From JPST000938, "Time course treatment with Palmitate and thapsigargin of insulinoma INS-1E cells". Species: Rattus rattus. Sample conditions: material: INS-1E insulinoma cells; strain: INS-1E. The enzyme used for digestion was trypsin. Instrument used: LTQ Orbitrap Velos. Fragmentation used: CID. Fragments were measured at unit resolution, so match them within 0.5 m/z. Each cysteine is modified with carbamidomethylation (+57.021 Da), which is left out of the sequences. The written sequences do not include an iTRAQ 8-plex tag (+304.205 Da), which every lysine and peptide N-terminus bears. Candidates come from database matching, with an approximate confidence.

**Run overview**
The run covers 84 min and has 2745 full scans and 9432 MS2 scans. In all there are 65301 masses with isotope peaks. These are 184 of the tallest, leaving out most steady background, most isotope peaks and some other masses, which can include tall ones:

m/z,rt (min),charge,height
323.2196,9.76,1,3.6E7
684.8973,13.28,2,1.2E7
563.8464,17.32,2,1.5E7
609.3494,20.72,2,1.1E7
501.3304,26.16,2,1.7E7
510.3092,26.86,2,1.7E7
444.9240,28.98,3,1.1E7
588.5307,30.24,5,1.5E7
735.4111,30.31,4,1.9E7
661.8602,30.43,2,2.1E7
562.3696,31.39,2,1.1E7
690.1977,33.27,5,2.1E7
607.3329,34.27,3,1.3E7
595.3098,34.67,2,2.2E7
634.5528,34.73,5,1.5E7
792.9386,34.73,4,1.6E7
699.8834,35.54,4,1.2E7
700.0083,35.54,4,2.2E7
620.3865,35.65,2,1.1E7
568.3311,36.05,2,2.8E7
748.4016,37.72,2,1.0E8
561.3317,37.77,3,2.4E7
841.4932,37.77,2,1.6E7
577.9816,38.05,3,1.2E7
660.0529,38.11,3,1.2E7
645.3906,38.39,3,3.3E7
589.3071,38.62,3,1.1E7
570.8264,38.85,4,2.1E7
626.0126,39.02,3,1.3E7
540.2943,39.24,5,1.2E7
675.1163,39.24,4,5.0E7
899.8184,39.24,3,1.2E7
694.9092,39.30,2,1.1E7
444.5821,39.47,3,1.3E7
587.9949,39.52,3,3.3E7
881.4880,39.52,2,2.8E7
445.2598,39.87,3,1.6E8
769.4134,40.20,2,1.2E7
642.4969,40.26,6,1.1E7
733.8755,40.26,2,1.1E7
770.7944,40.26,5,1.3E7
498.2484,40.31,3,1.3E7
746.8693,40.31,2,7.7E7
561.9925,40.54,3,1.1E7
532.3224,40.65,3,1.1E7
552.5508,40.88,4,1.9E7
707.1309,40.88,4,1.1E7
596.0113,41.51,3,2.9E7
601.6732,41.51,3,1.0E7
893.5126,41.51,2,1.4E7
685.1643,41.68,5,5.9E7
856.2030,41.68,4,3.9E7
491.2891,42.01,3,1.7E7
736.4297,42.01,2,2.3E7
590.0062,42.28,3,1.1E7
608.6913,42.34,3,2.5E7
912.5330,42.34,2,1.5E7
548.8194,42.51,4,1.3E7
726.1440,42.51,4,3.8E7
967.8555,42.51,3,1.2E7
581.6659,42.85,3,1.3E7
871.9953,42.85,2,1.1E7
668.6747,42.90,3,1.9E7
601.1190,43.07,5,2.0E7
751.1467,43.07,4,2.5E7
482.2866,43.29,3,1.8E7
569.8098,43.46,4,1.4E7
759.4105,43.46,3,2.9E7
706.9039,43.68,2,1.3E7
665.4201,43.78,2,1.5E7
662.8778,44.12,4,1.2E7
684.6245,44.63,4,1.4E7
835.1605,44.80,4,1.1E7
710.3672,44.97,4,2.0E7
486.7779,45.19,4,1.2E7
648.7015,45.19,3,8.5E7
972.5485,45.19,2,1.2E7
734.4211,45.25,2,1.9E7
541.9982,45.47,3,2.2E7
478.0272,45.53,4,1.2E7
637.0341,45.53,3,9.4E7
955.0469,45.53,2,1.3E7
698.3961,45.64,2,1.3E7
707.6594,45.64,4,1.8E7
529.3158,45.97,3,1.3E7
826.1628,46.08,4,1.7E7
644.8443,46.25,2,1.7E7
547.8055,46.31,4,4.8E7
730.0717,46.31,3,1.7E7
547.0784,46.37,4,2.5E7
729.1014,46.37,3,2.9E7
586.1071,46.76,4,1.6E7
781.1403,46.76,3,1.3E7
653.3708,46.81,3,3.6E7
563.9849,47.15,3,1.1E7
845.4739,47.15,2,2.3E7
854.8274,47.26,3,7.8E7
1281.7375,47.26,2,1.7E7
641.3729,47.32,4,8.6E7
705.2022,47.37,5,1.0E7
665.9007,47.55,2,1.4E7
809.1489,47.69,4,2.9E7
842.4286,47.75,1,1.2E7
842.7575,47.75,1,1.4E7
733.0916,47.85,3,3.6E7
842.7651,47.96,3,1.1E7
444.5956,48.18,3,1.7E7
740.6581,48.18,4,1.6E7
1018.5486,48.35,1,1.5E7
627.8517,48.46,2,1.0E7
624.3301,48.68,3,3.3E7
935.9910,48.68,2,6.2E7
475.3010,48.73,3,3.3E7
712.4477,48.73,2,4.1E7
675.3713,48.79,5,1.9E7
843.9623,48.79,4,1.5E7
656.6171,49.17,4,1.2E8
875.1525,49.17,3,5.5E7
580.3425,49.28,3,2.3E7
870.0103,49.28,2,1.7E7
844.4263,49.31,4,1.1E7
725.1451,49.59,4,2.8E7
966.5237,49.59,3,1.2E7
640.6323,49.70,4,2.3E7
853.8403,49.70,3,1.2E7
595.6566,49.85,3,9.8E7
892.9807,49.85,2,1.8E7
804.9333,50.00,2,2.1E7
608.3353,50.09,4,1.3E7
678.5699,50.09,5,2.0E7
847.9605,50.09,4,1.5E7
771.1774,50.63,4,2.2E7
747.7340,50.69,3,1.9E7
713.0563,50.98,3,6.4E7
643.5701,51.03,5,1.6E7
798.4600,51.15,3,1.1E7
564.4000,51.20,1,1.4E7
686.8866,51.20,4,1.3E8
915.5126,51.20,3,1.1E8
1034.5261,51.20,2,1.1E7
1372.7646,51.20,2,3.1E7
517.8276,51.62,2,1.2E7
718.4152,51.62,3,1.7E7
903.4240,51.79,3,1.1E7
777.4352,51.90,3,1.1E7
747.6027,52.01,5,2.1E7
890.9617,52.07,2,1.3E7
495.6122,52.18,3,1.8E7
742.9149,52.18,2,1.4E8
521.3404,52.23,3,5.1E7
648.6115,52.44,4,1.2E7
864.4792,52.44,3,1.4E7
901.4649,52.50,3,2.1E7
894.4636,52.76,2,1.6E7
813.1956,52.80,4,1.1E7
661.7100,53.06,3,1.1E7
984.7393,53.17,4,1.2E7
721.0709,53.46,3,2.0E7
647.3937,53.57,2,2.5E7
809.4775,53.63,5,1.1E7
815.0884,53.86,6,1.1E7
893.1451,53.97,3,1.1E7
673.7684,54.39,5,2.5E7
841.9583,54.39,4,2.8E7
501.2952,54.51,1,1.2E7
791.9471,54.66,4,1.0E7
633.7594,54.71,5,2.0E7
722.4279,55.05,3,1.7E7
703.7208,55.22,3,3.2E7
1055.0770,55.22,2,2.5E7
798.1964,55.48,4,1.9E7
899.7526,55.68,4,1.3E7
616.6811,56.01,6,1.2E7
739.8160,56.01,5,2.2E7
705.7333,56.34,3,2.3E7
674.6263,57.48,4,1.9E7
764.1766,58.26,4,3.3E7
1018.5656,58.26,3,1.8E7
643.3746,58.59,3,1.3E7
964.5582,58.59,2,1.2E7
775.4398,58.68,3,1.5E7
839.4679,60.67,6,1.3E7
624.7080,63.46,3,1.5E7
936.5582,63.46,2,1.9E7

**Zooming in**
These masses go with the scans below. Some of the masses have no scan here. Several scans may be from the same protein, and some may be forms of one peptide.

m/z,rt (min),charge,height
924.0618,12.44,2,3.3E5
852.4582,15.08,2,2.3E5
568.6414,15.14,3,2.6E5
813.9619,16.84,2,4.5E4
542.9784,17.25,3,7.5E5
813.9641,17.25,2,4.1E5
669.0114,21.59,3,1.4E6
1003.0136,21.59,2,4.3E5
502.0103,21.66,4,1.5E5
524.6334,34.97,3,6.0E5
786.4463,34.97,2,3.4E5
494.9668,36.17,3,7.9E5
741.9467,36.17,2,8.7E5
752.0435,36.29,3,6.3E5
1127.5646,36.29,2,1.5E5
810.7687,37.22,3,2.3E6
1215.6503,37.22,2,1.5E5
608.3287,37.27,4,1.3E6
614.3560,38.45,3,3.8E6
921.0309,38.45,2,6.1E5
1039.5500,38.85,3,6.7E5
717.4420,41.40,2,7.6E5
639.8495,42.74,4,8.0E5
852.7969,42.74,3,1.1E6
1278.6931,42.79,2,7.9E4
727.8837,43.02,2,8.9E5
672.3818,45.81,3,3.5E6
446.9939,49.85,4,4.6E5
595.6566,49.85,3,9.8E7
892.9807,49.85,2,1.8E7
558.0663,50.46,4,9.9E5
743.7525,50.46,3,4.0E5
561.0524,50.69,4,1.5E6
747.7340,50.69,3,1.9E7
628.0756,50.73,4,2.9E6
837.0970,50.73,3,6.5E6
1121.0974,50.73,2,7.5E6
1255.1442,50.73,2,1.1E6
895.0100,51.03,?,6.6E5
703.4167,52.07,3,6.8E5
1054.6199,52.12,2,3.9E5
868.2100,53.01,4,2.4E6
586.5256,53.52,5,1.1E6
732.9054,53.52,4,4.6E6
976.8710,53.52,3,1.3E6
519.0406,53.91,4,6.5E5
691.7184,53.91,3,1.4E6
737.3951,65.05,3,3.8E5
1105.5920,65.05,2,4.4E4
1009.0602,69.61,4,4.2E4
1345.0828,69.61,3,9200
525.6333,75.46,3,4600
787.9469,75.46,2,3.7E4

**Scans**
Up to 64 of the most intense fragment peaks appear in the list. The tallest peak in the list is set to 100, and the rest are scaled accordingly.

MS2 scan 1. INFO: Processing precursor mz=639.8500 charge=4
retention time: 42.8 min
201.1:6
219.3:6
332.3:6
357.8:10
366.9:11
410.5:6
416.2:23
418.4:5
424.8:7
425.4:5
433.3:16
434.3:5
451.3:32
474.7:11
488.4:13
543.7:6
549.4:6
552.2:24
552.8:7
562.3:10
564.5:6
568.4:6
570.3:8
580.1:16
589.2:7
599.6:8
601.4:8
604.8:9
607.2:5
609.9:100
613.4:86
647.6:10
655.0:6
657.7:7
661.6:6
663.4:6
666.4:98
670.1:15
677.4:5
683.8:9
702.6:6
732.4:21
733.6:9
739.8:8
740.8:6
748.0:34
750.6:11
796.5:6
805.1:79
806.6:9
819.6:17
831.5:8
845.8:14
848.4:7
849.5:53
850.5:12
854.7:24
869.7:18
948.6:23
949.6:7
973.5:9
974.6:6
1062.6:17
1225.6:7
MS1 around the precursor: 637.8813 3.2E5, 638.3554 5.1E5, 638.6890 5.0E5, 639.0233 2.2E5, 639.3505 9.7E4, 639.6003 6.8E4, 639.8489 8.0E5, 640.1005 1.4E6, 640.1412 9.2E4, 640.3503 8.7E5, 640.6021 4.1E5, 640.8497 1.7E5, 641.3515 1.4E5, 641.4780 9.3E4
Best candidate: QETSVVNYIDQRPAAEK
Assignment confidence: confident, 99%
Source protein: Proton-activated chloride channel (Pacc1, Q66H28, Rattus norvegicus)
Fragment matches: y(5) 2+ (410.5) | b(1) (433.3) | y(1) (451.3) | y(6) 2+ (488.4) | b(2) (562.3) | y(12) 3+ (570.3) | y(8) 2+ (609.9) | b(8) 2+ (613.4) | b(3) (663.4) | y(9) 2+ (666.4) | b(9) 2+ (670.1) | b(4)-H2O (732.4) | y(10) 2+ (748.0) | y(11) 2+ (805.1) | y(5) (819.6) | b(5)-H2O (831.5) | b(5) (849.5) | b(5) isotope (850.5) | y(12) 2+ (854.7) | b(12) 2+ (869.7) | b(6) (948.6) | b(6) isotope (949.6) | b(7) or y(16) 2+ (1062.6) | b(8) (1225.6)

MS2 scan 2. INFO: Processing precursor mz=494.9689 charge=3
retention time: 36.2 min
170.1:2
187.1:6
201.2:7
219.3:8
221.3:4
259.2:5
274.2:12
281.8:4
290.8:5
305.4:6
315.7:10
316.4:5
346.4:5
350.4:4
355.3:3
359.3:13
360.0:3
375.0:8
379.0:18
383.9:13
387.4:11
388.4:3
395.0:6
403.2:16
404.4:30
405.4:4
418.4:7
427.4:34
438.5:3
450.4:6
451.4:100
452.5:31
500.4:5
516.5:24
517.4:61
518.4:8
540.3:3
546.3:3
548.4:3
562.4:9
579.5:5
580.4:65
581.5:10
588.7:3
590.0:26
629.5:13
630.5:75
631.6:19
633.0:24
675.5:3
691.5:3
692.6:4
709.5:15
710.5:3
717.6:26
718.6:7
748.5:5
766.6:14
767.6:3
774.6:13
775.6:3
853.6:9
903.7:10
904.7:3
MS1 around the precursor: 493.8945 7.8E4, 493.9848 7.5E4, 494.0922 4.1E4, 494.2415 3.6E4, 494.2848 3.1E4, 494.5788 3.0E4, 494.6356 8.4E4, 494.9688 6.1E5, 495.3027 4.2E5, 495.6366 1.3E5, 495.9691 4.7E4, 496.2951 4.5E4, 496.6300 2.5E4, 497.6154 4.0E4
Best candidate: VIISGEEK
Assignment confidence: confident, 99%
Source protein: AMP deaminase 2 (Ampd2, Q02356, Rattus norvegicus)
Fragment matches: y(2) 2+ (290.8) | y(3) 2+ (355.3) | b(4) 2+ (359.3) | b(5)-H2O 2+ (379.0) | y(4) 2+ (383.9) | b(1) (404.4) | b(1) isotope (405.4) | y(5) 2+ (427.4) | y(1) (451.4) | b(2) (517.4) | b(2) isotope (518.4) | y(2)-H2O (562.4) | y(2) (580.4) | y(2) isotope (581.5) | b(3) (630.5) | b(3) isotope (631.6) | y(3)-H2O (691.5) | y(3) (709.5) | y(3) isotope (710.5) | b(4) (717.6) | b(4) isotope (718.6) | y(4)-H2O (748.5) | y(4) (766.6) | y(4) isotope (767.6) | b(5) (774.6) | b(5) isotope (775.6) | y(5) (853.6) | b(6) (903.7) | b(6) isotope (904.7)

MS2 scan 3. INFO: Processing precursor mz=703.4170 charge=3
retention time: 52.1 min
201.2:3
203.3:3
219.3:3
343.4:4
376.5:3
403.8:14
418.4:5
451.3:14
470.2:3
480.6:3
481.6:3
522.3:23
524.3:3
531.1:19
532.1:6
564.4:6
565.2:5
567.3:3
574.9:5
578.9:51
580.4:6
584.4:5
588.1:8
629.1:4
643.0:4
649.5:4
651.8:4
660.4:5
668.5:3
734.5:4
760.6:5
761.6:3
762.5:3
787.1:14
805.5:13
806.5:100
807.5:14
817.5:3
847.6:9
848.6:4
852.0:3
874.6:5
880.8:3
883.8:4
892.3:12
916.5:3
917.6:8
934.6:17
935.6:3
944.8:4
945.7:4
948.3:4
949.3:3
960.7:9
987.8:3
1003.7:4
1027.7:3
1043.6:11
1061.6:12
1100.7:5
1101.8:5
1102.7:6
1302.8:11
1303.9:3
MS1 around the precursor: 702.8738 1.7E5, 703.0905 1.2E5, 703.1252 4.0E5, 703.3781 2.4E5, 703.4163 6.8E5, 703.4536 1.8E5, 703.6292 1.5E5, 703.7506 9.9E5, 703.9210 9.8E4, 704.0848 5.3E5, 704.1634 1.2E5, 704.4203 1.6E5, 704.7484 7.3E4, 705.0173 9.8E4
Best candidate: TGTGLLLTLQPEEK
Assignment confidence: confident, 99%
Source protein: Glucosylceramidase (Gba1, B2RYC9, Rattus norvegicus)
Fragment matches: y(4) 2+ (403.8) | y(1) (451.3) | b(8)-H2O 2+ (522.3) | y(6) 2+ (524.3) | b(8) 2+ (531.1) | b(3) (564.4) | y(7) 2+ (574.9) | b(9)-H2O 2+ (578.9) | y(2) (580.4) | b(5) (734.5) | y(4) (806.5) | y(4) isotope (807.5) | b(6) (847.6) | b(6) isotope (848.6) | y(13) 2+ (852.0) | y(5)-NH3 (917.6) | y(5) (934.6) | y(5) isotope (935.6) | b(7) (960.7) | b(8)-H2O (1043.6) | b(8) (1061.6) | b(10) (1302.8) | b(10) isotope (1303.9)

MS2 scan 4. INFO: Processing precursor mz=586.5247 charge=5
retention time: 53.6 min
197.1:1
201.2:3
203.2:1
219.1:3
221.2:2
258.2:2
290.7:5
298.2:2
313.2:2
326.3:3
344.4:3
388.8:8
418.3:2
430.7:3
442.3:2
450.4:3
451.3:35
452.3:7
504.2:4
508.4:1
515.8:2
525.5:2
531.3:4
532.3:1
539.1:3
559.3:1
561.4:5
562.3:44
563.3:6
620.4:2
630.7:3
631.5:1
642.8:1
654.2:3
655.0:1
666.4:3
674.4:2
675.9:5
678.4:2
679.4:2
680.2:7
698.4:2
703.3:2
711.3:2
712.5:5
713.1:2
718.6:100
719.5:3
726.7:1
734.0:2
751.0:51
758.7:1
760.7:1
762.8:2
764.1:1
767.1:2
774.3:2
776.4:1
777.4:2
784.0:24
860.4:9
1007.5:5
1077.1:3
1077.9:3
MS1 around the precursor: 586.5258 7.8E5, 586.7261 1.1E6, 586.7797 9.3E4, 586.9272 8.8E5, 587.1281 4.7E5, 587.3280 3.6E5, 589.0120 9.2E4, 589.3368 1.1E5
Best candidate: ARFEELNADLFRGTLDPVEK
Assignment confidence: confident, 98%
Source protein: Heat shock cognate 71 kDa protein (Hspa8, P63018, Rattus norvegicus)
Fragment matches: y(2) 2+ (290.7) | y(4) 2+ (388.8) | y(1) (451.3) | y(1) isotope (452.3) | y(2)-H2O (562.3) | b(9) 2+ (675.9) | b(16) 3+ (718.6) | y(17) 3+ or b(17) 3+ (751.0) | b(18) 3+ (784.0) | b(16) 2+ (1077.1)

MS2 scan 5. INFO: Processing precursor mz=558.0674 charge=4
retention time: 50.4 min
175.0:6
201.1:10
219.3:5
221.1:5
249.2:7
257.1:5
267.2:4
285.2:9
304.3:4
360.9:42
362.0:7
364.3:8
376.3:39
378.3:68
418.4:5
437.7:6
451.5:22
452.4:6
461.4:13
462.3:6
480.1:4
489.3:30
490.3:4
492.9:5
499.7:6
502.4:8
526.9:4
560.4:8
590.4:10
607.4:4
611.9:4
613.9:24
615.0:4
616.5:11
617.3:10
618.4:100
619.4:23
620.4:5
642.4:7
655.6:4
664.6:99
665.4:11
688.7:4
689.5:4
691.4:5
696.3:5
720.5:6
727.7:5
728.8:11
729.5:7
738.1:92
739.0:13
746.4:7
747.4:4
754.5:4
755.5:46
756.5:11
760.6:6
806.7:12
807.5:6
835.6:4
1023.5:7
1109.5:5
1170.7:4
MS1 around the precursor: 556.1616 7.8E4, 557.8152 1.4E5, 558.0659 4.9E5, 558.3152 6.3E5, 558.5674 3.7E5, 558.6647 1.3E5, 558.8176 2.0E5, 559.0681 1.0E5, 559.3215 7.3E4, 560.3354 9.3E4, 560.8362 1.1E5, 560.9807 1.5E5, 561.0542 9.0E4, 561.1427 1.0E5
Best candidate: ALEHFTDLYDIKR
Assignment confidence: confident, 99%
Source protein: Clathrin heavy chain 1 (Cltc, P11442, Rattus norvegicus)
Fragment matches: y(1) (175.0) | y(2) 2+ (304.3) | y(3) 2+ (360.9) | b(1) (376.3) | b(4) 2+ (378.3) | y(4) 2+ (418.4) | a(2) (461.4) | b(2) (489.3) | b(2) isotope (490.3) | b(6) 2+ (502.4) | a(3) or y(2)-NH3 (590.4) | y(2) (607.4) | y(7) 2+ (613.9) | b(8) 2+ (616.5) | b(3) (618.4) | b(3) isotope (619.4) | y(8) 2+ (664.6) | y(3) (720.5) | y(9) 2+ (738.1) | b(4) or b(10) 2+ (755.5) | y(10) 2+ (806.7) | y(4) (835.6)

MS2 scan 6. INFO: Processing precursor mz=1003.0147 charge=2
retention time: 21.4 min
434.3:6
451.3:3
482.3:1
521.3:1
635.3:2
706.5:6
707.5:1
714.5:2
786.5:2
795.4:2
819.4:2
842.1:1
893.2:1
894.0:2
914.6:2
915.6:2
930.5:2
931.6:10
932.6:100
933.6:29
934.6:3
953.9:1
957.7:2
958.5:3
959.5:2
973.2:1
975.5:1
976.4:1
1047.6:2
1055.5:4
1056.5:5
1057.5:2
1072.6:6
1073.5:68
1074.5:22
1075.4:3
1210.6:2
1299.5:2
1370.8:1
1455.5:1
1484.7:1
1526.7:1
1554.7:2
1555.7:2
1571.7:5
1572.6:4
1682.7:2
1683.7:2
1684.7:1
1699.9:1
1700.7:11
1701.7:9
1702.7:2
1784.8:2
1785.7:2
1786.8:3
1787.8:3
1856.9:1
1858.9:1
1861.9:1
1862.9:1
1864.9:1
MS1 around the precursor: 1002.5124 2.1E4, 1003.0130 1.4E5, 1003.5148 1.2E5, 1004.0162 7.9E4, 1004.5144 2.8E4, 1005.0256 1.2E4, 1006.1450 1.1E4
Best candidate: ESNCYDPERVK
Assignment confidence: confident, 99%
Source protein: Clathrin heavy chain 1 (Cltc, P11442, Rattus norvegicus)
Fragment matches: y(1) (451.3) | b(2) (521.3) | b(3) (635.3) | y(3) (706.5) | y(3) isotope (707.5) | b(4) (795.4) | y(5)-NH3 (915.6) | a(5) (930.5) | y(5) (932.6) | y(5) isotope (933.6) | b(5) (958.5) | b(5) isotope (959.5) | y(6) (1047.6) | b(6)-H2O (1055.5) | b(6)-NH3 (1056.5) | b(6)-NH3 isotope (1057.5) | b(6) (1073.5) | b(6) isotope (1074.5) | b(8) (1299.5) | b(10) (1554.7) | b(10) isotope (1555.7) | y(10) (1571.7) | y(10) isotope (1572.6)

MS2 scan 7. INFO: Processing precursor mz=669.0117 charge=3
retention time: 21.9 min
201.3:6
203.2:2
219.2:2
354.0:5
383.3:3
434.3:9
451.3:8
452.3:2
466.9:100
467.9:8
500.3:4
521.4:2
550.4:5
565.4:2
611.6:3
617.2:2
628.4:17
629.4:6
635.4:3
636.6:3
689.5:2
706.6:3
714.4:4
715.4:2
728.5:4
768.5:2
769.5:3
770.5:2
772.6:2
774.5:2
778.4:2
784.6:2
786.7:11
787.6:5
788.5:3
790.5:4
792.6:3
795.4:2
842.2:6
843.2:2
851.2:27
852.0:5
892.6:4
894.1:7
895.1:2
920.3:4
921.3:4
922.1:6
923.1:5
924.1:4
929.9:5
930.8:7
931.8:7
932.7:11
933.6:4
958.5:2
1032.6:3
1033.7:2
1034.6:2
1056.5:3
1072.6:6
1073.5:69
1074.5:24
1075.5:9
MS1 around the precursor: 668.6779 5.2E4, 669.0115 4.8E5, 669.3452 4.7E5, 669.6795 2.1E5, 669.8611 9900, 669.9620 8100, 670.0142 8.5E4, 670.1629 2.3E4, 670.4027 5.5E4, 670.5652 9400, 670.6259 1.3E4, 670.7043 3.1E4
Same neutral mass as scan 6, at another charge. Recurring here: that scan's b(2), b(3), b(4), b(5), b(6), y(1), y(3) and y(5).
Best candidate: ESNCYDPERVK
Assignment confidence: confident, 99%
Source protein: Clathrin heavy chain 1 (Cltc, P11442, Rattus norvegicus)
Fragment matches: b(1) (434.3) | y(1) (451.3) | y(1) isotope (452.3) | y(5) 2+ (466.9) | b(2) (521.4) | y(2) (550.4) | b(3) (635.4) | y(3) (706.6) | b(9) 2+ (728.5) | y(10) 2+ (786.7) | b(4) (795.4) | y(5) (932.7) | y(5) isotope (933.6) | b(5) (958.5) | b(6) (1073.5) | b(6) isotope (1074.5)

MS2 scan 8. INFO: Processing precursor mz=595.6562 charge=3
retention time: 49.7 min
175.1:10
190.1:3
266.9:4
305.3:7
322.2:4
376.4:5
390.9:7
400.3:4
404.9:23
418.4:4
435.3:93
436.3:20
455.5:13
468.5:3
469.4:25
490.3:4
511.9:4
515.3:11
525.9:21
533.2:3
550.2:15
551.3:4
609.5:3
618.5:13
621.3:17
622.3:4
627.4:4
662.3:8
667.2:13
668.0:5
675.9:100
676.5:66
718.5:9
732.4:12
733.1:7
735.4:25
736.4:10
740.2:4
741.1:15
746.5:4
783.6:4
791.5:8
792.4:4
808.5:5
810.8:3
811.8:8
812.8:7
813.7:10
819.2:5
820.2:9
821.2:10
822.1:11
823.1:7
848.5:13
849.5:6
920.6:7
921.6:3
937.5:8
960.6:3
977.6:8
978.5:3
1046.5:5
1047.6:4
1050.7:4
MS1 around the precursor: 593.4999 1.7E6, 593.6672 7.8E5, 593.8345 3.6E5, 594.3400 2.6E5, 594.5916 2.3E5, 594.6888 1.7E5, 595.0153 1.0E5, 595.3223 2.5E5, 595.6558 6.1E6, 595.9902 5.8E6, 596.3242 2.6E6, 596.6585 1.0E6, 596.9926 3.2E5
Best candidate: ARFEELNADLFR
Assignment confidence: confident, 99%
Source protein: Heat shock cognate 71 kDa protein (Hspa8, P63018, Rattus norvegicus) (or a close relative)
Fragment matches: y(1) (175.1) | y(2) (322.2) | b(1) (376.4) | b(4) 2+ (404.9) | y(3)-NH3 (418.4) | y(3) (435.3) | y(3) isotope (436.3) | b(5) 2+ (469.4) | b(2)-NH3 (515.3) | b(6) 2+ (525.9) | y(4) (550.2) | y(4) isotope (551.3) | b(8) 2+ or y(10)-H2O 2+ (618.5) | y(5) (621.3) | y(5) isotope (622.3) | y(10) 2+ (627.4) | b(3)-NH3 (662.3) | b(9) 2+ (675.9) | b(10) 2+ (732.4) | y(6) (735.4) | y(6) isotope (736.4) | b(4)-NH3 (791.5) | b(4)-NH3 isotope (792.4) | b(4) (808.5) | y(7) (848.5) | y(7) isotope (849.5) | b(5) (937.5) | y(8) (977.6) | y(8) isotope (978.5) | b(6) (1050.7)

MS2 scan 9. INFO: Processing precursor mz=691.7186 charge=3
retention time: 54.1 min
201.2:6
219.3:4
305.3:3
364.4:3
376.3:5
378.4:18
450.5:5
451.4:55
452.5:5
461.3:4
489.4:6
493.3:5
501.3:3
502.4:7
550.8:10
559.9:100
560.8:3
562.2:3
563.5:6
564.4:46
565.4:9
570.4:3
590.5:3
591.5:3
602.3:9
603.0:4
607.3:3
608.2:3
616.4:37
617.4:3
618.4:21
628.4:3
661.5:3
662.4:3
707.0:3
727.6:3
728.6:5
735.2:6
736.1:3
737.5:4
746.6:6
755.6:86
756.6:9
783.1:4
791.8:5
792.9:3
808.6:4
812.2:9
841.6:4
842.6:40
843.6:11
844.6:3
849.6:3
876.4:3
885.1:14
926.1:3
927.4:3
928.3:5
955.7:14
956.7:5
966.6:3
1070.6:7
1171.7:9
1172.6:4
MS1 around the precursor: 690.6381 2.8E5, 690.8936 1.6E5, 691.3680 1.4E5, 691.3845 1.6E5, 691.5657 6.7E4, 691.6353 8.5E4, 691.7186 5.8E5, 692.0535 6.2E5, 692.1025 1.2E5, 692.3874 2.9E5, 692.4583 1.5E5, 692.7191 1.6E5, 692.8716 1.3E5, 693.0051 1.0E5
Compared with scan 5, this peptide measures about 156.11 Da lighter. Recurring here: scan 5's b(1), b(2), b(3), b(4) 2+, b(6) 2+ and b(8) 2+. Moved by the same mass, divided by the ion's charge: that scan's y(2) to 451.4 (y(1) here), y(3) to 564.4 (y(2) here), y(10) 2+ to 728.6 (y(9) 2+ here).
Best candidate: ALEHFTDLYDIK
Assignment confidence: confident, 99%
Source protein: Clathrin heavy chain 1 (Cltc, P11442, Rattus norvegicus)
Fragment matches: b(1) (376.3) | b(4) 2+ (378.4) | y(1) (451.4) | y(1) isotope (452.5) | b(2) (489.4) | b(6) 2+ (502.4) | b(7)-H2O 2+ (550.8) | b(7) 2+ (559.9) | y(2) (564.4) | y(2) isotope (565.4) | a(3) (590.5) | b(8) 2+ (616.4) | b(3) (618.4) | y(3)-H2O (661.5) | y(9) 2+ (728.6) | b(4)-H2O (737.5) | b(10) 2+ or b(4) (755.6) | b(11) 2+ (812.2) | y(4) (842.6) | y(4) isotope (843.6) | y(11) 2+ (849.6) | y(5) (955.7) | y(5) isotope (956.7) | y(6) (1070.6) | y(7) (1171.7) | y(7) isotope (1172.6)

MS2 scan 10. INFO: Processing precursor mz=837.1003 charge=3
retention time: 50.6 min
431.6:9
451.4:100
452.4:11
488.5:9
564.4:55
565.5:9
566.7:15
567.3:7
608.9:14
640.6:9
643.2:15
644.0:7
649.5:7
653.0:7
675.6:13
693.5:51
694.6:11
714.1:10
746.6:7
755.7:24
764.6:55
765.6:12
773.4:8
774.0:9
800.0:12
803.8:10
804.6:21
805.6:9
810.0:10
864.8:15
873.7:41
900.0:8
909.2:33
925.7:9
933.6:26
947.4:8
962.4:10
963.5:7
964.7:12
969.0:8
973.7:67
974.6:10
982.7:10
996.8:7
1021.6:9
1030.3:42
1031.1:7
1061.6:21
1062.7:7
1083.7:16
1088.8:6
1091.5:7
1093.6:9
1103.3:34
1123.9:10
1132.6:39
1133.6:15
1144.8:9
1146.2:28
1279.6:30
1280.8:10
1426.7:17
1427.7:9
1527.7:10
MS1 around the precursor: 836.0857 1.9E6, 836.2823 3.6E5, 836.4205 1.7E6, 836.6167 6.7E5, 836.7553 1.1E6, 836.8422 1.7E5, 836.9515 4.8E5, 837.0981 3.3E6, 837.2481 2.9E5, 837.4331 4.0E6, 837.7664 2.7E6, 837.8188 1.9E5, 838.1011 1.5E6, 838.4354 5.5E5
Best candidate: NATNVEQAFM[Oxidation]TM[Oxidation]AAEIK
Assignment confidence: fairly confident, 95%
Source protein: Ras-related protein Rab-1B (Rab1b, P10536, Rattus norvegicus)
Fragment matches: y(1) (451.4) | y(1) isotope (452.4) | y(2) (564.4) | y(2) isotope (565.5) | b(8) 2+ (566.7) | b(9) 2+ (640.6) | y(3)-H2O (675.6) | y(3) (693.5) | y(3) isotope (694.6) | b(10) 2+ (714.1) | y(4)-H2O (746.6) | y(4) or b(11) 2+ (764.6) | b(5) (804.6) | b(5) isotope (805.6) | b(13) 2+ (873.7) | b(14)-H2O 2+ (900.0) | b(14) 2+ (909.2) | b(6) (933.6) | b(15) 2+ (973.7) | y(6) (982.7) | b(16) 2+ (1030.3) | b(7) (1061.6) | b(7) isotope (1062.7) | y(7) (1083.7) | b(8) (1132.6) | b(8) isotope (1133.6) | b(9) (1279.6) | b(9) isotope (1280.8) | b(10) (1426.7) | b(10) isotope (1427.7) | b(11) (1527.7)

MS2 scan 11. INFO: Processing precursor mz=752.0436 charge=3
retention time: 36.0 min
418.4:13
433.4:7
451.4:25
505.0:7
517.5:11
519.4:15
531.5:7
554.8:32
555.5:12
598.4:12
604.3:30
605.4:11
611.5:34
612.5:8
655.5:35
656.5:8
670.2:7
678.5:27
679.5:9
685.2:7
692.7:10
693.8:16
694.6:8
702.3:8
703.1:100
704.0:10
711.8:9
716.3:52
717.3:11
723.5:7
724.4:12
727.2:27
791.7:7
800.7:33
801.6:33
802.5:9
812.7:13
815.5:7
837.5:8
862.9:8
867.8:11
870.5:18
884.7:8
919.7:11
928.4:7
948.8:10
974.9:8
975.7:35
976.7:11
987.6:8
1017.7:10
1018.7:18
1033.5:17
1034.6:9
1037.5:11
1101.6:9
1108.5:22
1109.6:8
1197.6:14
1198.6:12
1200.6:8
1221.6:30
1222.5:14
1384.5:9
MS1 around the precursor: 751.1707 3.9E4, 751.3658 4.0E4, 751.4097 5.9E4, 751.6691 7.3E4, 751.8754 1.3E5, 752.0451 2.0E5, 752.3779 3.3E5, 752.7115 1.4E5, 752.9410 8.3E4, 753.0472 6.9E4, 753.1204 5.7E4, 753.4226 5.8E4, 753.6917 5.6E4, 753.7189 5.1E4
Best candidate: QM[Oxidation]QEAEAIYQSGM[Oxidation]K
Assignment confidence: confident, 99%
Source protein: Protein sel-1 homolog 1 (Sel1l, Q80Z70, Rattus norvegicus)
Fragment matches: y(1) (451.4) | y(6) 2+ (517.5) | b(7) 2+ (554.8) | y(2) (598.4) | b(8) 2+ (611.5) | y(3) (655.5) | y(3) isotope (656.5) | y(4)-H2O (724.4) | b(11) 2+ (800.7) | b(4) (837.5) | y(5) (870.5) | y(6) (1033.5) | y(6) isotope (1034.6) | b(6) (1037.5) | b(7) (1108.5) | b(7) isotope (1109.6) | y(8)-NH3 (1200.6) | b(8) (1221.6) | b(8) isotope (1222.5)

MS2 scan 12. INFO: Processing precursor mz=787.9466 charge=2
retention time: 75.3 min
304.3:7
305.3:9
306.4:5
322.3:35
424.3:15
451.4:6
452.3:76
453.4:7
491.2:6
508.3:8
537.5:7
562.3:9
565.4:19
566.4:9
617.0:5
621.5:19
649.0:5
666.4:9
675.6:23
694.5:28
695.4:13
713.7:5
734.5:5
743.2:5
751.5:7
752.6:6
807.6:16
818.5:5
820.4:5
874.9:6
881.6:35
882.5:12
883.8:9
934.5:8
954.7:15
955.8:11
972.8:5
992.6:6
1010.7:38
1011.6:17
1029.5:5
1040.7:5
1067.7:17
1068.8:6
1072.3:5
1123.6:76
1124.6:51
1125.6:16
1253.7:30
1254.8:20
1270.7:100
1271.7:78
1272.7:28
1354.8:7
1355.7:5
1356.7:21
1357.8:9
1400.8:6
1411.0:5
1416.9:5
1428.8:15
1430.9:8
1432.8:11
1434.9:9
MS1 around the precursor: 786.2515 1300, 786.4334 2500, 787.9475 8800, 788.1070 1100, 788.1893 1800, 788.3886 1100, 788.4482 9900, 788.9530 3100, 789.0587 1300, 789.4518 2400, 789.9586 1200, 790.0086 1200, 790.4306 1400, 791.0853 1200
Best candidate: FLELFLGEFR
Assignment confidence: confident, 99%
Source protein: Protein phosphatase 1E (Ppm1e, Q80Z30, Rattus norvegicus)
Fragment matches: y(2)-H2O (304.3) | y(2)-NH3 (305.3) | y(2) (322.3) | a(1) (424.3) | y(3) (451.4) | b(1) (452.3) | b(1) isotope (453.4) | y(4)-NH3 (491.2) | y(4) (508.3) | a(2) (537.5) | y(9) 2+ (562.3) | b(2) (565.4) | b(2) isotope (566.4) | y(5) (621.5) | a(3) (666.4) | b(3) (694.5) | b(3) isotope (695.4) | y(6)-NH3 (751.5) | b(4) (807.6) | y(7) (881.6) | y(7) isotope (882.5) | b(5) (954.7) | b(5) isotope (955.8) | y(8)-H2O (992.6) | y(8) (1010.7) | y(8) isotope (1011.6) | b(6) (1067.7) | b(6) isotope (1068.8) | y(9) (1123.6) | b(8) (1253.7) | b(8) isotope (1254.8) | b(9) (1400.8)

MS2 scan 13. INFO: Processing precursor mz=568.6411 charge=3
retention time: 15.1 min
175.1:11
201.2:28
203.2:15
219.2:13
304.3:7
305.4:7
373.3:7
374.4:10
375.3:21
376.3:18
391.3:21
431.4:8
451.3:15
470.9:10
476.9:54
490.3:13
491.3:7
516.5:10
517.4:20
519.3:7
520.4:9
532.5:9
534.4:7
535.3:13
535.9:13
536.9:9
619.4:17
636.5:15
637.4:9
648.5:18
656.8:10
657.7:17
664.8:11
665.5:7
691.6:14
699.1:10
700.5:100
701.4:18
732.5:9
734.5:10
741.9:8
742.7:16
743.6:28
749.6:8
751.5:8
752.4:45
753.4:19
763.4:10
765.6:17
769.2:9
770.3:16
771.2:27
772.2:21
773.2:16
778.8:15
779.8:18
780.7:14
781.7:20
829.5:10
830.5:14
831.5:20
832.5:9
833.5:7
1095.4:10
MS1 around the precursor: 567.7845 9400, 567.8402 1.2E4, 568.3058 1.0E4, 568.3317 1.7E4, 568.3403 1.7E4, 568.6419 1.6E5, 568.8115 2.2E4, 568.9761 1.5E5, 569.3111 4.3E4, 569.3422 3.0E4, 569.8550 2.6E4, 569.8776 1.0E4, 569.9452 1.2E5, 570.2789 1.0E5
Best candidate: ANFDKESER
Assignment confidence: confident, 99%
Source protein: Importin subunit beta-1 (Kpnb1, P52296, Rattus norvegicus)
Fragment matches: y(1) (175.1) | y(2) (304.3) | y(3)-H2O (373.3) | y(3) (391.3) | y(5) 2+ (476.9) | b(2) (490.3) | y(4) (520.4) | y(6) 2+ (534.4) | b(3)-H2O (619.4) | b(6)-H2O 2+ (648.5) | b(6) 2+ (657.7) | y(8) 2+ (664.8) | b(7) 2+ (700.5) | b(4)-H2O (734.5) | b(4) (752.4) | b(4) isotope (753.4) | b(8) 2+ (765.6)

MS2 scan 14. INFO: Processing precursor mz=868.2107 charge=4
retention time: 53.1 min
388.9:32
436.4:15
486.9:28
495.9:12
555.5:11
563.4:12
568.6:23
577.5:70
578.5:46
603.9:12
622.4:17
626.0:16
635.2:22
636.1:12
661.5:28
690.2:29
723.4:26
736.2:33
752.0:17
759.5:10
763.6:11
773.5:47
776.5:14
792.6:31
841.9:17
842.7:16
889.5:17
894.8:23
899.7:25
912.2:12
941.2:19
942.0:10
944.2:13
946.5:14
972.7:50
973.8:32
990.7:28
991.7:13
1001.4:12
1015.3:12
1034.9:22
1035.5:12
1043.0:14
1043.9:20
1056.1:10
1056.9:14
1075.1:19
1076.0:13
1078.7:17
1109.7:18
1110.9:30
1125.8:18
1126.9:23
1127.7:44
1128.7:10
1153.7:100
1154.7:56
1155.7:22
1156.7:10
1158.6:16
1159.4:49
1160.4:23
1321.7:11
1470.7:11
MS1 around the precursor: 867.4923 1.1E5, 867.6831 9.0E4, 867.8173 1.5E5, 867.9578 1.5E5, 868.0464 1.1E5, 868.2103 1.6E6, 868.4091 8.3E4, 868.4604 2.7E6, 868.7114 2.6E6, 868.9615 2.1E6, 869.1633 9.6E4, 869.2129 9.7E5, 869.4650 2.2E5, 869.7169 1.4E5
Best candidate: VRTDITYPAGFM[Oxidation]DVISIDKTGENFR
Assignment confidence: confident, 99%
Source protein: Small ribosomal subunit protein eS4 (Rps4x, P62703, Rattus norvegicus)
Fragment matches: b(4) 2+ (388.9) | y(3) (436.4) | b(6) 2+ (495.9) | b(7) 2+ (577.5) | y(5) (622.4) | b(8) 2+ (626.0) | b(3) (661.5) | b(10) 2+ (690.2) | y(6) (723.4) | y(10) 2+ (736.2) | b(4)-NH3 (759.5) | b(11) 2+ (763.6) | y(18) 3+ (773.5) | b(4) (776.5) | y(11) 2+ (792.6) | y(12) 2+ (841.9) | b(5) (889.5) | b(13) 2+ (894.8) | y(13) 2+ (899.7) | b(14) 2+ (944.2) | b(6)-H2O (972.7) | b(6)-H2O isotope (973.8) | b(6) (990.7) | b(6) isotope (991.7) | y(16) 2+ (1075.1) | y(17) 2+ (1110.9) | a(7) (1125.8) | b(7) (1153.7) | b(7) isotope (1154.7) | y(7) (1155.7) | y(7) isotope (1156.7) | y(18) 2+ (1159.4) | b(9) (1321.7) | y(10) (1470.7)

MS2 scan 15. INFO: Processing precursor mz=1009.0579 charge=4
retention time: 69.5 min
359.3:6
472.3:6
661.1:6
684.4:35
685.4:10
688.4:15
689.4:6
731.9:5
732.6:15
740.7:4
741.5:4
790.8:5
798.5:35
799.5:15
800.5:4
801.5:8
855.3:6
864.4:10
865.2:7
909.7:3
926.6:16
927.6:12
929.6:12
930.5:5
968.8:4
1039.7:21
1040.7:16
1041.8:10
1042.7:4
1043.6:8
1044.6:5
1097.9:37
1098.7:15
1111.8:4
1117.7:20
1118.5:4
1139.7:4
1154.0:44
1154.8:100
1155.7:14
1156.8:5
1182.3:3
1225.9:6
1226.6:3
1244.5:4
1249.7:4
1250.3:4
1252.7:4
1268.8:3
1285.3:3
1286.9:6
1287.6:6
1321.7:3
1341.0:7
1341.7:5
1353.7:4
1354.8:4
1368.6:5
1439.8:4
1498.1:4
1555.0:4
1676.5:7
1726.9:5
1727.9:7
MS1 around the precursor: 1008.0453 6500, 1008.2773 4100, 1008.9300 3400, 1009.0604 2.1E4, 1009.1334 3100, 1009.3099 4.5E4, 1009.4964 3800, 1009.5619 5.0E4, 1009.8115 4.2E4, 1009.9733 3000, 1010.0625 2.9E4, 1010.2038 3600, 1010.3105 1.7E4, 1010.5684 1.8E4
Best candidate: KGQVLSVCVEEENIIPYITNVLQNPDLALR
Assignment confidence: confident, 99%
Source protein: Clathrin heavy chain 1 (Cltc, P11442, Rattus norvegicus)
Fragment matches: y(3) (359.3) | y(4) (472.3) | b(7) 2+ (661.1) | y(6) (684.4) | y(6) isotope (685.4) | b(9) 2+ (790.8) | y(7) (798.5) | y(7) isotope (799.5) | y(15) 2+ (864.4) | y(8) (926.6) | y(8) isotope (927.6) | y(9) (1039.7) | y(9) isotope (1040.7) | b(14) 2+ (1097.9) | b(5)-NH3 (1117.7) | b(5)-NH3 isotope (1118.5) | b(15) 2+ (1154.0) | y(11) (1252.7) | b(18) 2+ (1341.0) | y(12) (1353.7) | y(15) (1726.9)

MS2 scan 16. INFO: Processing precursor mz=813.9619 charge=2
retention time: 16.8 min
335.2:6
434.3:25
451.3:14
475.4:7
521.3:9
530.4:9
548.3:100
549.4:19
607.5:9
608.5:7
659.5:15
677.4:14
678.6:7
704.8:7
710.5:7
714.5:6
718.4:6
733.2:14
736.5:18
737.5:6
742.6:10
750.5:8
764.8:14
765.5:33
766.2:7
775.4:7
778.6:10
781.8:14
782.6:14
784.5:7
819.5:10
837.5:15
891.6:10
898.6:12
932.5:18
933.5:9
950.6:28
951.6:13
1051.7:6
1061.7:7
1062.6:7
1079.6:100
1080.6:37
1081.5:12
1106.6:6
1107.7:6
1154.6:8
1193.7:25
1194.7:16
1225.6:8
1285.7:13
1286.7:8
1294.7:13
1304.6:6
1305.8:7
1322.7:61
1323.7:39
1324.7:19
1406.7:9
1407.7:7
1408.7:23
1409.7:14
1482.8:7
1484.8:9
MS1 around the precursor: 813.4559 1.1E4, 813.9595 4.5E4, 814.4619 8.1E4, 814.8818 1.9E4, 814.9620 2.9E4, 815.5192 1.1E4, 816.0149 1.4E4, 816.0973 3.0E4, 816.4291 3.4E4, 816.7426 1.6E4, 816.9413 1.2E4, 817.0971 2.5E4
Best candidate: ESSQTIEPK
Assignment confidence: confident, 99%
Source protein: Synaptojanin-1 (Synj1, Q62910, Rattus norvegicus)
Fragment matches: b(1) (434.3) | y(1) (451.3) | b(2) (521.3) | y(2)-H2O (530.4) | y(2) (548.3) | y(2) isotope (549.4) | y(3)-H2O (659.5) | y(3) (677.4) | b(4)-H2O (718.4) | b(4) (736.5) | b(4) isotope (737.5) | b(5)-H2O (819.5) | b(5) (837.5) | y(5) (891.6) | b(6)-H2O (932.5) | b(6) (950.6) | b(6) isotope (951.6) | b(7)-H2O (1061.7) | b(7) (1079.6) | b(7) isotope (1080.6) | y(7) (1106.6) | y(8) (1193.7) | y(8) isotope (1194.7)

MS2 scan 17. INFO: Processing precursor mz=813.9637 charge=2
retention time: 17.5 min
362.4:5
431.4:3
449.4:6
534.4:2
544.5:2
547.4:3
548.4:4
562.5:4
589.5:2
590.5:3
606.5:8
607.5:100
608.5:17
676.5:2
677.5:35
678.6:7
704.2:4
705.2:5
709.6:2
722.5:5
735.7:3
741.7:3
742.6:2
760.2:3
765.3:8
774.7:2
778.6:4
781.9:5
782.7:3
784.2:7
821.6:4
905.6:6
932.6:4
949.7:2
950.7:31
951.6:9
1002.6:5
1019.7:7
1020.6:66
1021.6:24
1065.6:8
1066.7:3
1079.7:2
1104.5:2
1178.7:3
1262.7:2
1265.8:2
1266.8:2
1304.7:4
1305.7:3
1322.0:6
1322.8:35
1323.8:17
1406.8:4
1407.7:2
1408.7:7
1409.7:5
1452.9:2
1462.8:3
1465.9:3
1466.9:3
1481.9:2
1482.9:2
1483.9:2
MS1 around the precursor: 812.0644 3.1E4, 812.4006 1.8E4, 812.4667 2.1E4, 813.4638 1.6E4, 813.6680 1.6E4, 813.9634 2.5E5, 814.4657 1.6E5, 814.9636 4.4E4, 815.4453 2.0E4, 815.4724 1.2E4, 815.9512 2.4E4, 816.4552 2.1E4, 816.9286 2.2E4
Best candidate: GSIDEVDKR
Assignment confidence: confident, 99%
Source protein: 26S proteasome non-ATPase regulatory subunit 13 (Psmd13, B0BN93, Rattus norvegicus)
Fragment matches: b(1) (362.4) | b(2)-H2O (431.4) | b(2) (449.4) | a(3) (534.4) | b(3)-H2O (544.5) | b(3) (562.5) | y(2)-H2O (589.5) | y(2)-NH3 (590.5) | y(2) (607.5) | y(2) isotope (608.5) | b(4) (677.5) | b(4) isotope (678.6) | y(3) (722.5) | y(4) (821.6) | b(6) (905.6) | y(5)-H2O (932.6) | y(5) (950.7) | y(5) isotope (951.6) | b(7)-H2O (1002.6) | b(7) (1020.6) | b(7) isotope (1021.6) | y(6) (1065.6) | y(6) isotope (1066.7) | y(7) (1178.7) | y(8) (1265.8) | b(8) (1452.9)

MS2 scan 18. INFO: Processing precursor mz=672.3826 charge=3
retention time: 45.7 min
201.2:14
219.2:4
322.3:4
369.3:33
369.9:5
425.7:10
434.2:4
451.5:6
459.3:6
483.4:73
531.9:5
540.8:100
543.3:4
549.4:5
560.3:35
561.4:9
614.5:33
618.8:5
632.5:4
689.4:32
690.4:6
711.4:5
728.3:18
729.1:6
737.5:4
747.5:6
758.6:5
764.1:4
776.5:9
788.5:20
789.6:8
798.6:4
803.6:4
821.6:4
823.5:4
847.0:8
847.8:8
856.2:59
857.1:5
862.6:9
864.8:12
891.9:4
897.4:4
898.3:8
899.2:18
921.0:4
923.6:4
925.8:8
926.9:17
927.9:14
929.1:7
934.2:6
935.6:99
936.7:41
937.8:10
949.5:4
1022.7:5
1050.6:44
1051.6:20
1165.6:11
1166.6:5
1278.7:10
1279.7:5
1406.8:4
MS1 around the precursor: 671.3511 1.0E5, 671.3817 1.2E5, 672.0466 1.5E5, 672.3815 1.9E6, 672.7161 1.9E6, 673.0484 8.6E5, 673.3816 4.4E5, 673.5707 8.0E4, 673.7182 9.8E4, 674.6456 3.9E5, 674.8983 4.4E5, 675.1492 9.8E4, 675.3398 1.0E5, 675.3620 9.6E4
Best candidate: KLDDFVETGNIR
Assignment confidence: confident, 99%
Source protein: Lysosome membrane protein 2 (Scarb2, P27615, Rattus norvegicus)
Fragment matches: b(1) 2+ (369.3) | b(2) 2+ (425.7) | y(4) (459.3) | b(3) 2+ (483.4) | b(4) 2+ (540.8) | y(5)-NH3 (543.3) | y(5) (560.3) | y(5) isotope (561.4) | b(5) 2+ (614.5) | y(6) (689.4) | y(6) isotope (690.4) | b(7) 2+ (728.3) | b(1) (737.5) | y(7) (788.5) | y(7) isotope (789.6) | b(9)-H2O 2+ (798.6) | b(10) 2+ (864.8) | y(8) (935.6) | y(8) isotope (936.7) | y(9) (1050.6) | y(9) isotope (1051.6) | y(10) (1165.6) | y(10) isotope (1166.6) | y(11) (1278.7) | y(11) isotope (1279.7)

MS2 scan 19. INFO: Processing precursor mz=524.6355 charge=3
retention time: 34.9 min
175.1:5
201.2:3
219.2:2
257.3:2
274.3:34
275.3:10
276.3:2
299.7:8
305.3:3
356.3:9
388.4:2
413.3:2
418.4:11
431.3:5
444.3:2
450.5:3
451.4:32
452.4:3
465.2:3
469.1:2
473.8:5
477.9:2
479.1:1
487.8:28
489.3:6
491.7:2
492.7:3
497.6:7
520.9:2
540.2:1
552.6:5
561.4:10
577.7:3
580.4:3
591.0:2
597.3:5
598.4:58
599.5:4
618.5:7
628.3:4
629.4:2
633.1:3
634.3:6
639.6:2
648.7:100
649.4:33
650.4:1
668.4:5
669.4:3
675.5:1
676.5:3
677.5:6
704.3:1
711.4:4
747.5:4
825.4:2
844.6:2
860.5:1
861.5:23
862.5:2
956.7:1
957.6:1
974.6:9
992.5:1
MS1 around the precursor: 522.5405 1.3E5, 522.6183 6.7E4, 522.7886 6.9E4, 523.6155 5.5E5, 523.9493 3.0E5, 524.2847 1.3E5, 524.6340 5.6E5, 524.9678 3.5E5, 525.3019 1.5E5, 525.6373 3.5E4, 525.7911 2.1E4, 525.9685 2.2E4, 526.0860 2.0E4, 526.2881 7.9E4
Best candidate: IAEENIM[Oxidation]K
Assignment confidence: confident, 99%
Source protein: Similar to XAP-5 protein (Predicted), isoform CRA_a (Fam50a, A6KRQ9, Rattus norvegicus)
Fragment matches: y(2) 2+ (299.7) | y(3) 2+ (356.3) | y(4) 2+ (413.3) | b(1) (418.4) | b(5) 2+ (431.3) | y(1) (451.4) | y(1) isotope (452.4) | b(6) 2+ (487.8) | b(2) (489.3) | b(7) 2+ (561.4) | y(2)-H2O (580.4) | y(2) (598.4) | y(2) isotope (599.5) | b(3) (618.5) | y(3) (711.4) | b(4) (747.5) | b(5) (861.5) | b(5) isotope (862.5) | b(6) (974.6)

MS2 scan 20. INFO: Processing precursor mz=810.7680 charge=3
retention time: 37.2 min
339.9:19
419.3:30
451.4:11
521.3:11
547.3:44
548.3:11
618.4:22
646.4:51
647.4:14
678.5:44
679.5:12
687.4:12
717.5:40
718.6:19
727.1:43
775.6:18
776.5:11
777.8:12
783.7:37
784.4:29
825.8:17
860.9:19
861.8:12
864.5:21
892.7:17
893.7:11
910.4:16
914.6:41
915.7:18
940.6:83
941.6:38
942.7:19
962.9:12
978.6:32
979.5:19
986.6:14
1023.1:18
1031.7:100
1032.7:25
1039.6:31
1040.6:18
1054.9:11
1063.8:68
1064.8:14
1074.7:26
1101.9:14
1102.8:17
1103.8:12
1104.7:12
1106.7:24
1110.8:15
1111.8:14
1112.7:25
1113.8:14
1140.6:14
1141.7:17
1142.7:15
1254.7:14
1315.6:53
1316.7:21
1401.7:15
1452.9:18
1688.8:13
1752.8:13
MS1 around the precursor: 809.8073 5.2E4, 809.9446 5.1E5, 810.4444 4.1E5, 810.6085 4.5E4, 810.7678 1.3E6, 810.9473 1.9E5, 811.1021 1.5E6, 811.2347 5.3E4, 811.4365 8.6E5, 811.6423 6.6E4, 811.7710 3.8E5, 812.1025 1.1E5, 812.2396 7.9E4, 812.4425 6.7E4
Best candidate: NQVAM[Oxidation]NPTNTVFDAKR
Assignment confidence: confident, 99%
Source protein: Heat shock cognate 71 kDa protein (Hspa8, P63018, Rattus norvegicus)
Fragment matches: y(3) 2+ (339.9) | b(1) (419.3) | b(2) (547.3) | b(2) isotope (548.3) | a(3) (618.4) | b(3) (646.4) | b(3) isotope (647.4) | y(3) (678.5) | y(3) isotope (679.5) | b(10)-H2O 2+ (687.4) | b(4) (717.5) | b(4) isotope (718.6) | y(10) 2+ (727.1) | y(11) 2+ (783.7) | b(5) (864.5) | y(5) (940.6) | y(5) isotope (941.6) | b(6) (978.6) | b(6) isotope (979.5) | y(6) (1039.6) | y(6) isotope (1040.6) | y(7) (1140.6) | y(8) (1254.7) | y(10) (1452.9) | b(13) (1752.8)

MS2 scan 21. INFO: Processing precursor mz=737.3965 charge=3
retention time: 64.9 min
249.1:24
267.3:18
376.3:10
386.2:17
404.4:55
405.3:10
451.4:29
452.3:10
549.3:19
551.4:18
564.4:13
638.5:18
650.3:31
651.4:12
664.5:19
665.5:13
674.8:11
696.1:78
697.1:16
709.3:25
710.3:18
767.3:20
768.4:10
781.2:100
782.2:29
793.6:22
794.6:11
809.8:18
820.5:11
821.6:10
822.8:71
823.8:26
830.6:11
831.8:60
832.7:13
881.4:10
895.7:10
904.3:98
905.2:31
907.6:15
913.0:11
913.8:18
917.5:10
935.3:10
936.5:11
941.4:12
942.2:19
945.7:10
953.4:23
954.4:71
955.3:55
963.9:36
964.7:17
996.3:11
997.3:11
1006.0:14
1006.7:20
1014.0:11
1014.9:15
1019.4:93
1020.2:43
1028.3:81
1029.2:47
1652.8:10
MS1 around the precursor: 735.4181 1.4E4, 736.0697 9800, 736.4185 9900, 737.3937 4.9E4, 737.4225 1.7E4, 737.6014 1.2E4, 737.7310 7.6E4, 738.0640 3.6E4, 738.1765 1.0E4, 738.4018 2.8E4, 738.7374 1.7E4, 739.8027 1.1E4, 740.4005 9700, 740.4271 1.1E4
Best candidate: VFLENVIRDAVTYTEH
Assignment confidence: confident, 99%
Source protein: Histone H4 (H4c2, P62804, Rattus norvegicus)
Fragment matches: a(1) (376.3) | y(3) (386.2) | b(1) (404.4) | b(1) isotope (405.3) | y(4) (549.3) | b(2) (551.4) | b(8) 2+ (638.5) | y(5) (650.3) | y(5) isotope (651.4) | b(3) (664.5) | b(9) 2+ (696.1) | y(12) 2+ (709.3) | b(11) 2+ (781.2) | b(4) (793.6) | b(4) isotope (794.6) | y(7) (820.5) | b(12)-H2O 2+ (822.8) | y(14) 2+ (830.6) | b(12) 2+ (831.8) | y(15) 2+ (904.3) | b(5) (907.6) | b(13) 2+ (913.0) | y(8) (935.3) | b(14) 2+ (963.9) | b(6) (1006.7) | b(15)-H2O 2+ (1019.4) | b(15) 2+ (1028.3)

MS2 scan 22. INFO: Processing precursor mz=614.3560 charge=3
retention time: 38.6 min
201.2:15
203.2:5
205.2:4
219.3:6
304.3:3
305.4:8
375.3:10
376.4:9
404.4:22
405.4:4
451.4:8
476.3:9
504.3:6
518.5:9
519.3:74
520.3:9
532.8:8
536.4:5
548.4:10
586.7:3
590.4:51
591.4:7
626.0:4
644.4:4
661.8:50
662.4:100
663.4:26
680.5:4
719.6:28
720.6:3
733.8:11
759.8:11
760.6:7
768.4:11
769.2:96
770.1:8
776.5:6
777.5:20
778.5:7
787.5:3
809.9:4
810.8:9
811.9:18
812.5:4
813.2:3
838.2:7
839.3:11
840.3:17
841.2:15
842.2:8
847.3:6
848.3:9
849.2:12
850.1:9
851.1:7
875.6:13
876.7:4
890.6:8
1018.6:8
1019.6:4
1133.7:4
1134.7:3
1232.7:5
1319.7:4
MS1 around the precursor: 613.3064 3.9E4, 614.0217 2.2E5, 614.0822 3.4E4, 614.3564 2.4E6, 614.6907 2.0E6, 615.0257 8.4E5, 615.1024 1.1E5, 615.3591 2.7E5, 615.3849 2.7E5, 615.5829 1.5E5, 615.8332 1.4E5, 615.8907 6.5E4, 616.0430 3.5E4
Best candidate: VDKLDASESLR
Assignment confidence: confident, 99%
Source protein: Clathrin heavy chain 1 (Cltc, P11442, Rattus norvegicus)
Fragment matches: y(3) (375.3) | b(1) (404.4) | b(1) isotope (405.4) | b(3) 2+ (476.3) | y(4) (504.3) | b(2) (519.3) | b(2) isotope (520.3) | b(4) 2+ (532.8) | b(5) 2+ (590.4) | b(6) 2+ (626.0) | y(9) 2+ (661.8) | y(6) (662.4) | y(6) isotope (663.4) | y(10) 2+ (719.6) | y(7) (777.5) | y(7) isotope (778.5) | y(8) (890.6)

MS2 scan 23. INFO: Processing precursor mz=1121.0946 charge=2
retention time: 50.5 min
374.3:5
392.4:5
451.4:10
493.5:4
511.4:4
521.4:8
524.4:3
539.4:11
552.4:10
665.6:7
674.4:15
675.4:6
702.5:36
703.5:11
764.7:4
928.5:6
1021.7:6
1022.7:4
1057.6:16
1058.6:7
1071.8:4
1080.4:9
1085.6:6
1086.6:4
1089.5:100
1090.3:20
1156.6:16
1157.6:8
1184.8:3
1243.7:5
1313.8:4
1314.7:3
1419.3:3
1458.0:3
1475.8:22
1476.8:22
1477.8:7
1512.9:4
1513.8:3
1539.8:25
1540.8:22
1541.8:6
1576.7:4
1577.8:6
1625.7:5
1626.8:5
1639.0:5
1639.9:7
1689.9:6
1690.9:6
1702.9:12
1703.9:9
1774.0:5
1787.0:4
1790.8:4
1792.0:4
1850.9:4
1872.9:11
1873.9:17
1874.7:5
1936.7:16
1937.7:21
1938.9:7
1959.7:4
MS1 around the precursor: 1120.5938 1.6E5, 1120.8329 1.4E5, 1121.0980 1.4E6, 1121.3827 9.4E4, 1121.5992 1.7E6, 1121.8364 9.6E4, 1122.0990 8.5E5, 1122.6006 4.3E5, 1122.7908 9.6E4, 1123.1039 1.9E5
Best candidate: SFYPEEVSSM[Oxidation]VLTK
Assignment confidence: confident, 99%
Source protein: Heat shock cognate 71 kDa protein (Hspa8, P63018, Rattus norvegicus)
Fragment matches: b(1) (392.4) | y(1) (451.4) | a(2) (511.4) | b(2)-H2O (521.4) | b(2) (539.4) | y(2) (552.4) | y(3) (665.6) | a(3) (674.4) | b(3) (702.5) | b(3) isotope (703.5) | y(4) (764.7) | b(5) (928.5) | b(6) (1057.6) | b(6) isotope (1058.6) | y(7) (1085.6) | y(7) isotope (1086.6) | b(7) (1156.6) | b(7) isotope (1157.6) | y(8) (1184.8) | b(8) (1243.7) | y(9) (1313.8) | y(9) isotope (1314.7) | y(11) (1539.8) | y(11) isotope (1540.8) | b(11) (1576.7) | b(12) (1689.9) | b(12) isotope (1690.9) | y(12) (1702.9) | y(12) isotope (1703.9) | b(13) (1790.8)

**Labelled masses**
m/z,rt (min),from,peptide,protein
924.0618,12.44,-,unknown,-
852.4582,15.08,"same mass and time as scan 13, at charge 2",ANFDKESER,Kpnb1
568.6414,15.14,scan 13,ANFDKESER,Kpnb1
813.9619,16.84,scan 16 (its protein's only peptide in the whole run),ESSQTIEPK,Synj1 (rests on one peptide)
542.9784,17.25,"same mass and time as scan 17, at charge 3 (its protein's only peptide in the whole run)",GSIDEVDKR,Psmd13 (rests on one peptide)
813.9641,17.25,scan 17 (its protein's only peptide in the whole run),GSIDEVDKR,Psmd13 (rests on one peptide)
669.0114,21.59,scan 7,ESNCYDPERVK,Cltc
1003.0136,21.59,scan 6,ESNCYDPERVK,Cltc
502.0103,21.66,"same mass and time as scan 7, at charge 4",ESNCYDPERVK,Cltc
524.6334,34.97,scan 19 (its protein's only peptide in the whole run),IAEENIM[Oxidation]K,Fam50a (rests on one peptide)
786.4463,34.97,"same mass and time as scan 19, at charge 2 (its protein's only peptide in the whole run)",IAEENIM[Oxidation]K,Fam50a (rests on one peptide)
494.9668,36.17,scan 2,VIISGEEK,Ampd2
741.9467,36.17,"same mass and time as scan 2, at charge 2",VIISGEEK,Ampd2
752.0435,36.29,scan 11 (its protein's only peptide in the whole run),QM[Oxidation]QEAEAIYQSGM[Oxidation]K,Sel1l (rests on one peptide)
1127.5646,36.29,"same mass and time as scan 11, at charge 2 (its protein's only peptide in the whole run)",QM[Oxidation]QEAEAIYQSGM[Oxidation]K,Sel1l (rests on one peptide)
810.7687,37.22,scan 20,NQVAM[Oxidation]NPTNTVFDAKR,Hspa8
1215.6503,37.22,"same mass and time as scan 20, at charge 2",NQVAM[Oxidation]NPTNTVFDAKR,Hspa8
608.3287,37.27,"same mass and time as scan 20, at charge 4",NQVAM[Oxidation]NPTNTVFDAKR,Hspa8
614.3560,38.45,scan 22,VDKLDASESLR,Cltc
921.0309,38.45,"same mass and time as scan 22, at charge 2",VDKLDASESLR,Cltc
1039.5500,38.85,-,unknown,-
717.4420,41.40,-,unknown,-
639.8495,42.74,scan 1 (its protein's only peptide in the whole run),QETSVVNYIDQRPAAEK,Pacc1 (rests on one peptide)
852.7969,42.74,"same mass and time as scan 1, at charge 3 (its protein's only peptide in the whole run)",QETSVVNYIDQRPAAEK,Pacc1 (rests on one peptide)
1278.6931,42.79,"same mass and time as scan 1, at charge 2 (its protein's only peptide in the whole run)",QETSVVNYIDQRPAAEK,Pacc1 (rests on one peptide)
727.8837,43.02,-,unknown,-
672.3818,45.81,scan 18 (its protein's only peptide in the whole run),KLDDFVETGNIR,Scarb2 (rests on one peptide)
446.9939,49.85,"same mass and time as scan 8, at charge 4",ARFEELNADLFR,Hspa8 (or a close relative)
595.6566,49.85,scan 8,ARFEELNADLFR,Hspa8 (or a close relative)
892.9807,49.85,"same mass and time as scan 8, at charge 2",ARFEELNADLFR,Hspa8 (or a close relative)
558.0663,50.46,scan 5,ALEHFTDLYDIKR,Cltc
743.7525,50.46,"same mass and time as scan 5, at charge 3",ALEHFTDLYDIKR,Cltc
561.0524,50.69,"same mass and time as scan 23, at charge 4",SFYPEEVSSM[Oxidation]VLTK,Hspa8
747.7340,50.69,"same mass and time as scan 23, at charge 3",SFYPEEVSSM[Oxidation]VLTK,Hspa8
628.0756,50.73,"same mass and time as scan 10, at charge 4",NATNVEQAFM[Oxidation]TM[Oxidation]AAEIK,Rab1b
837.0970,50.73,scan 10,NATNVEQAFM[Oxidation]TM[Oxidation]AAEIK,Rab1b
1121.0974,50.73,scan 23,SFYPEEVSSM[Oxidation]VLTK,Hspa8
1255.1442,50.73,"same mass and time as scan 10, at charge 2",NATNVEQAFM[Oxidation]TM[Oxidation]AAEIK,Rab1b
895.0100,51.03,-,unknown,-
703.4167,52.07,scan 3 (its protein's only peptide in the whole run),TGTGLLLTLQPEEK,Gba1 (rests on one peptide)
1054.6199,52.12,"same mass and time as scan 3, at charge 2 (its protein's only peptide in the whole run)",TGTGLLLTLQPEEK,Gba1 (rests on one peptide)
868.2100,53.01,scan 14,VRTDITYPAGFM[Oxidation]DVISIDKTGENFR,Rps4x
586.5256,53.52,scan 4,ARFEELNADLFRGTLDPVEK,Hspa8
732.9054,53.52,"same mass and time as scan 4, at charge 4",ARFEELNADLFRGTLDPVEK,Hspa8
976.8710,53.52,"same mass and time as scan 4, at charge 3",ARFEELNADLFRGTLDPVEK,Hspa8
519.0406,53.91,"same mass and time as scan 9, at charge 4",ALEHFTDLYDIK,Cltc
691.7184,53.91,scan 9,ALEHFTDLYDIK,Cltc
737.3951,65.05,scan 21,VFLENVIRDAVTYTEH,H4c2
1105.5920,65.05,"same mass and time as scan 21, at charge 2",VFLENVIRDAVTYTEH,H4c2
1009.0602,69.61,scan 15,KGQVLSVCVEEENIIPYITNVLQNPDLALR,Cltc
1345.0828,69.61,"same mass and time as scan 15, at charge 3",KGQVLSVCVEEENIIPYITNVLQNPDLALR,Cltc
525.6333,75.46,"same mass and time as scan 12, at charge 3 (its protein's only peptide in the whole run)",FLELFLGEFR,Ppm1e (rests on one peptide)
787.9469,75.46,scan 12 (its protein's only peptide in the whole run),FLELFLGEFR,Ppm1e (rests on one peptide)

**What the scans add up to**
- Scans 4, 8, 20 and 23: 4 peptides of Heat shock cognate 71 kDa protein (Hspa8, P63018, Rattus norvegicus). These scans cover residues 57-72, 113-126 and 300-319 of its 646 residues. 1 of the peptides could also come from a close relative.
- Scans 5, 6, 7, 9, 15 and 22: 5 peptides of Clathrin heavy chain 1 (Cltc, P11442, Rattus norvegicus). These scans cover residues 321-350, 626-638, 750-760 and 1610-1620 of its 1675 residues.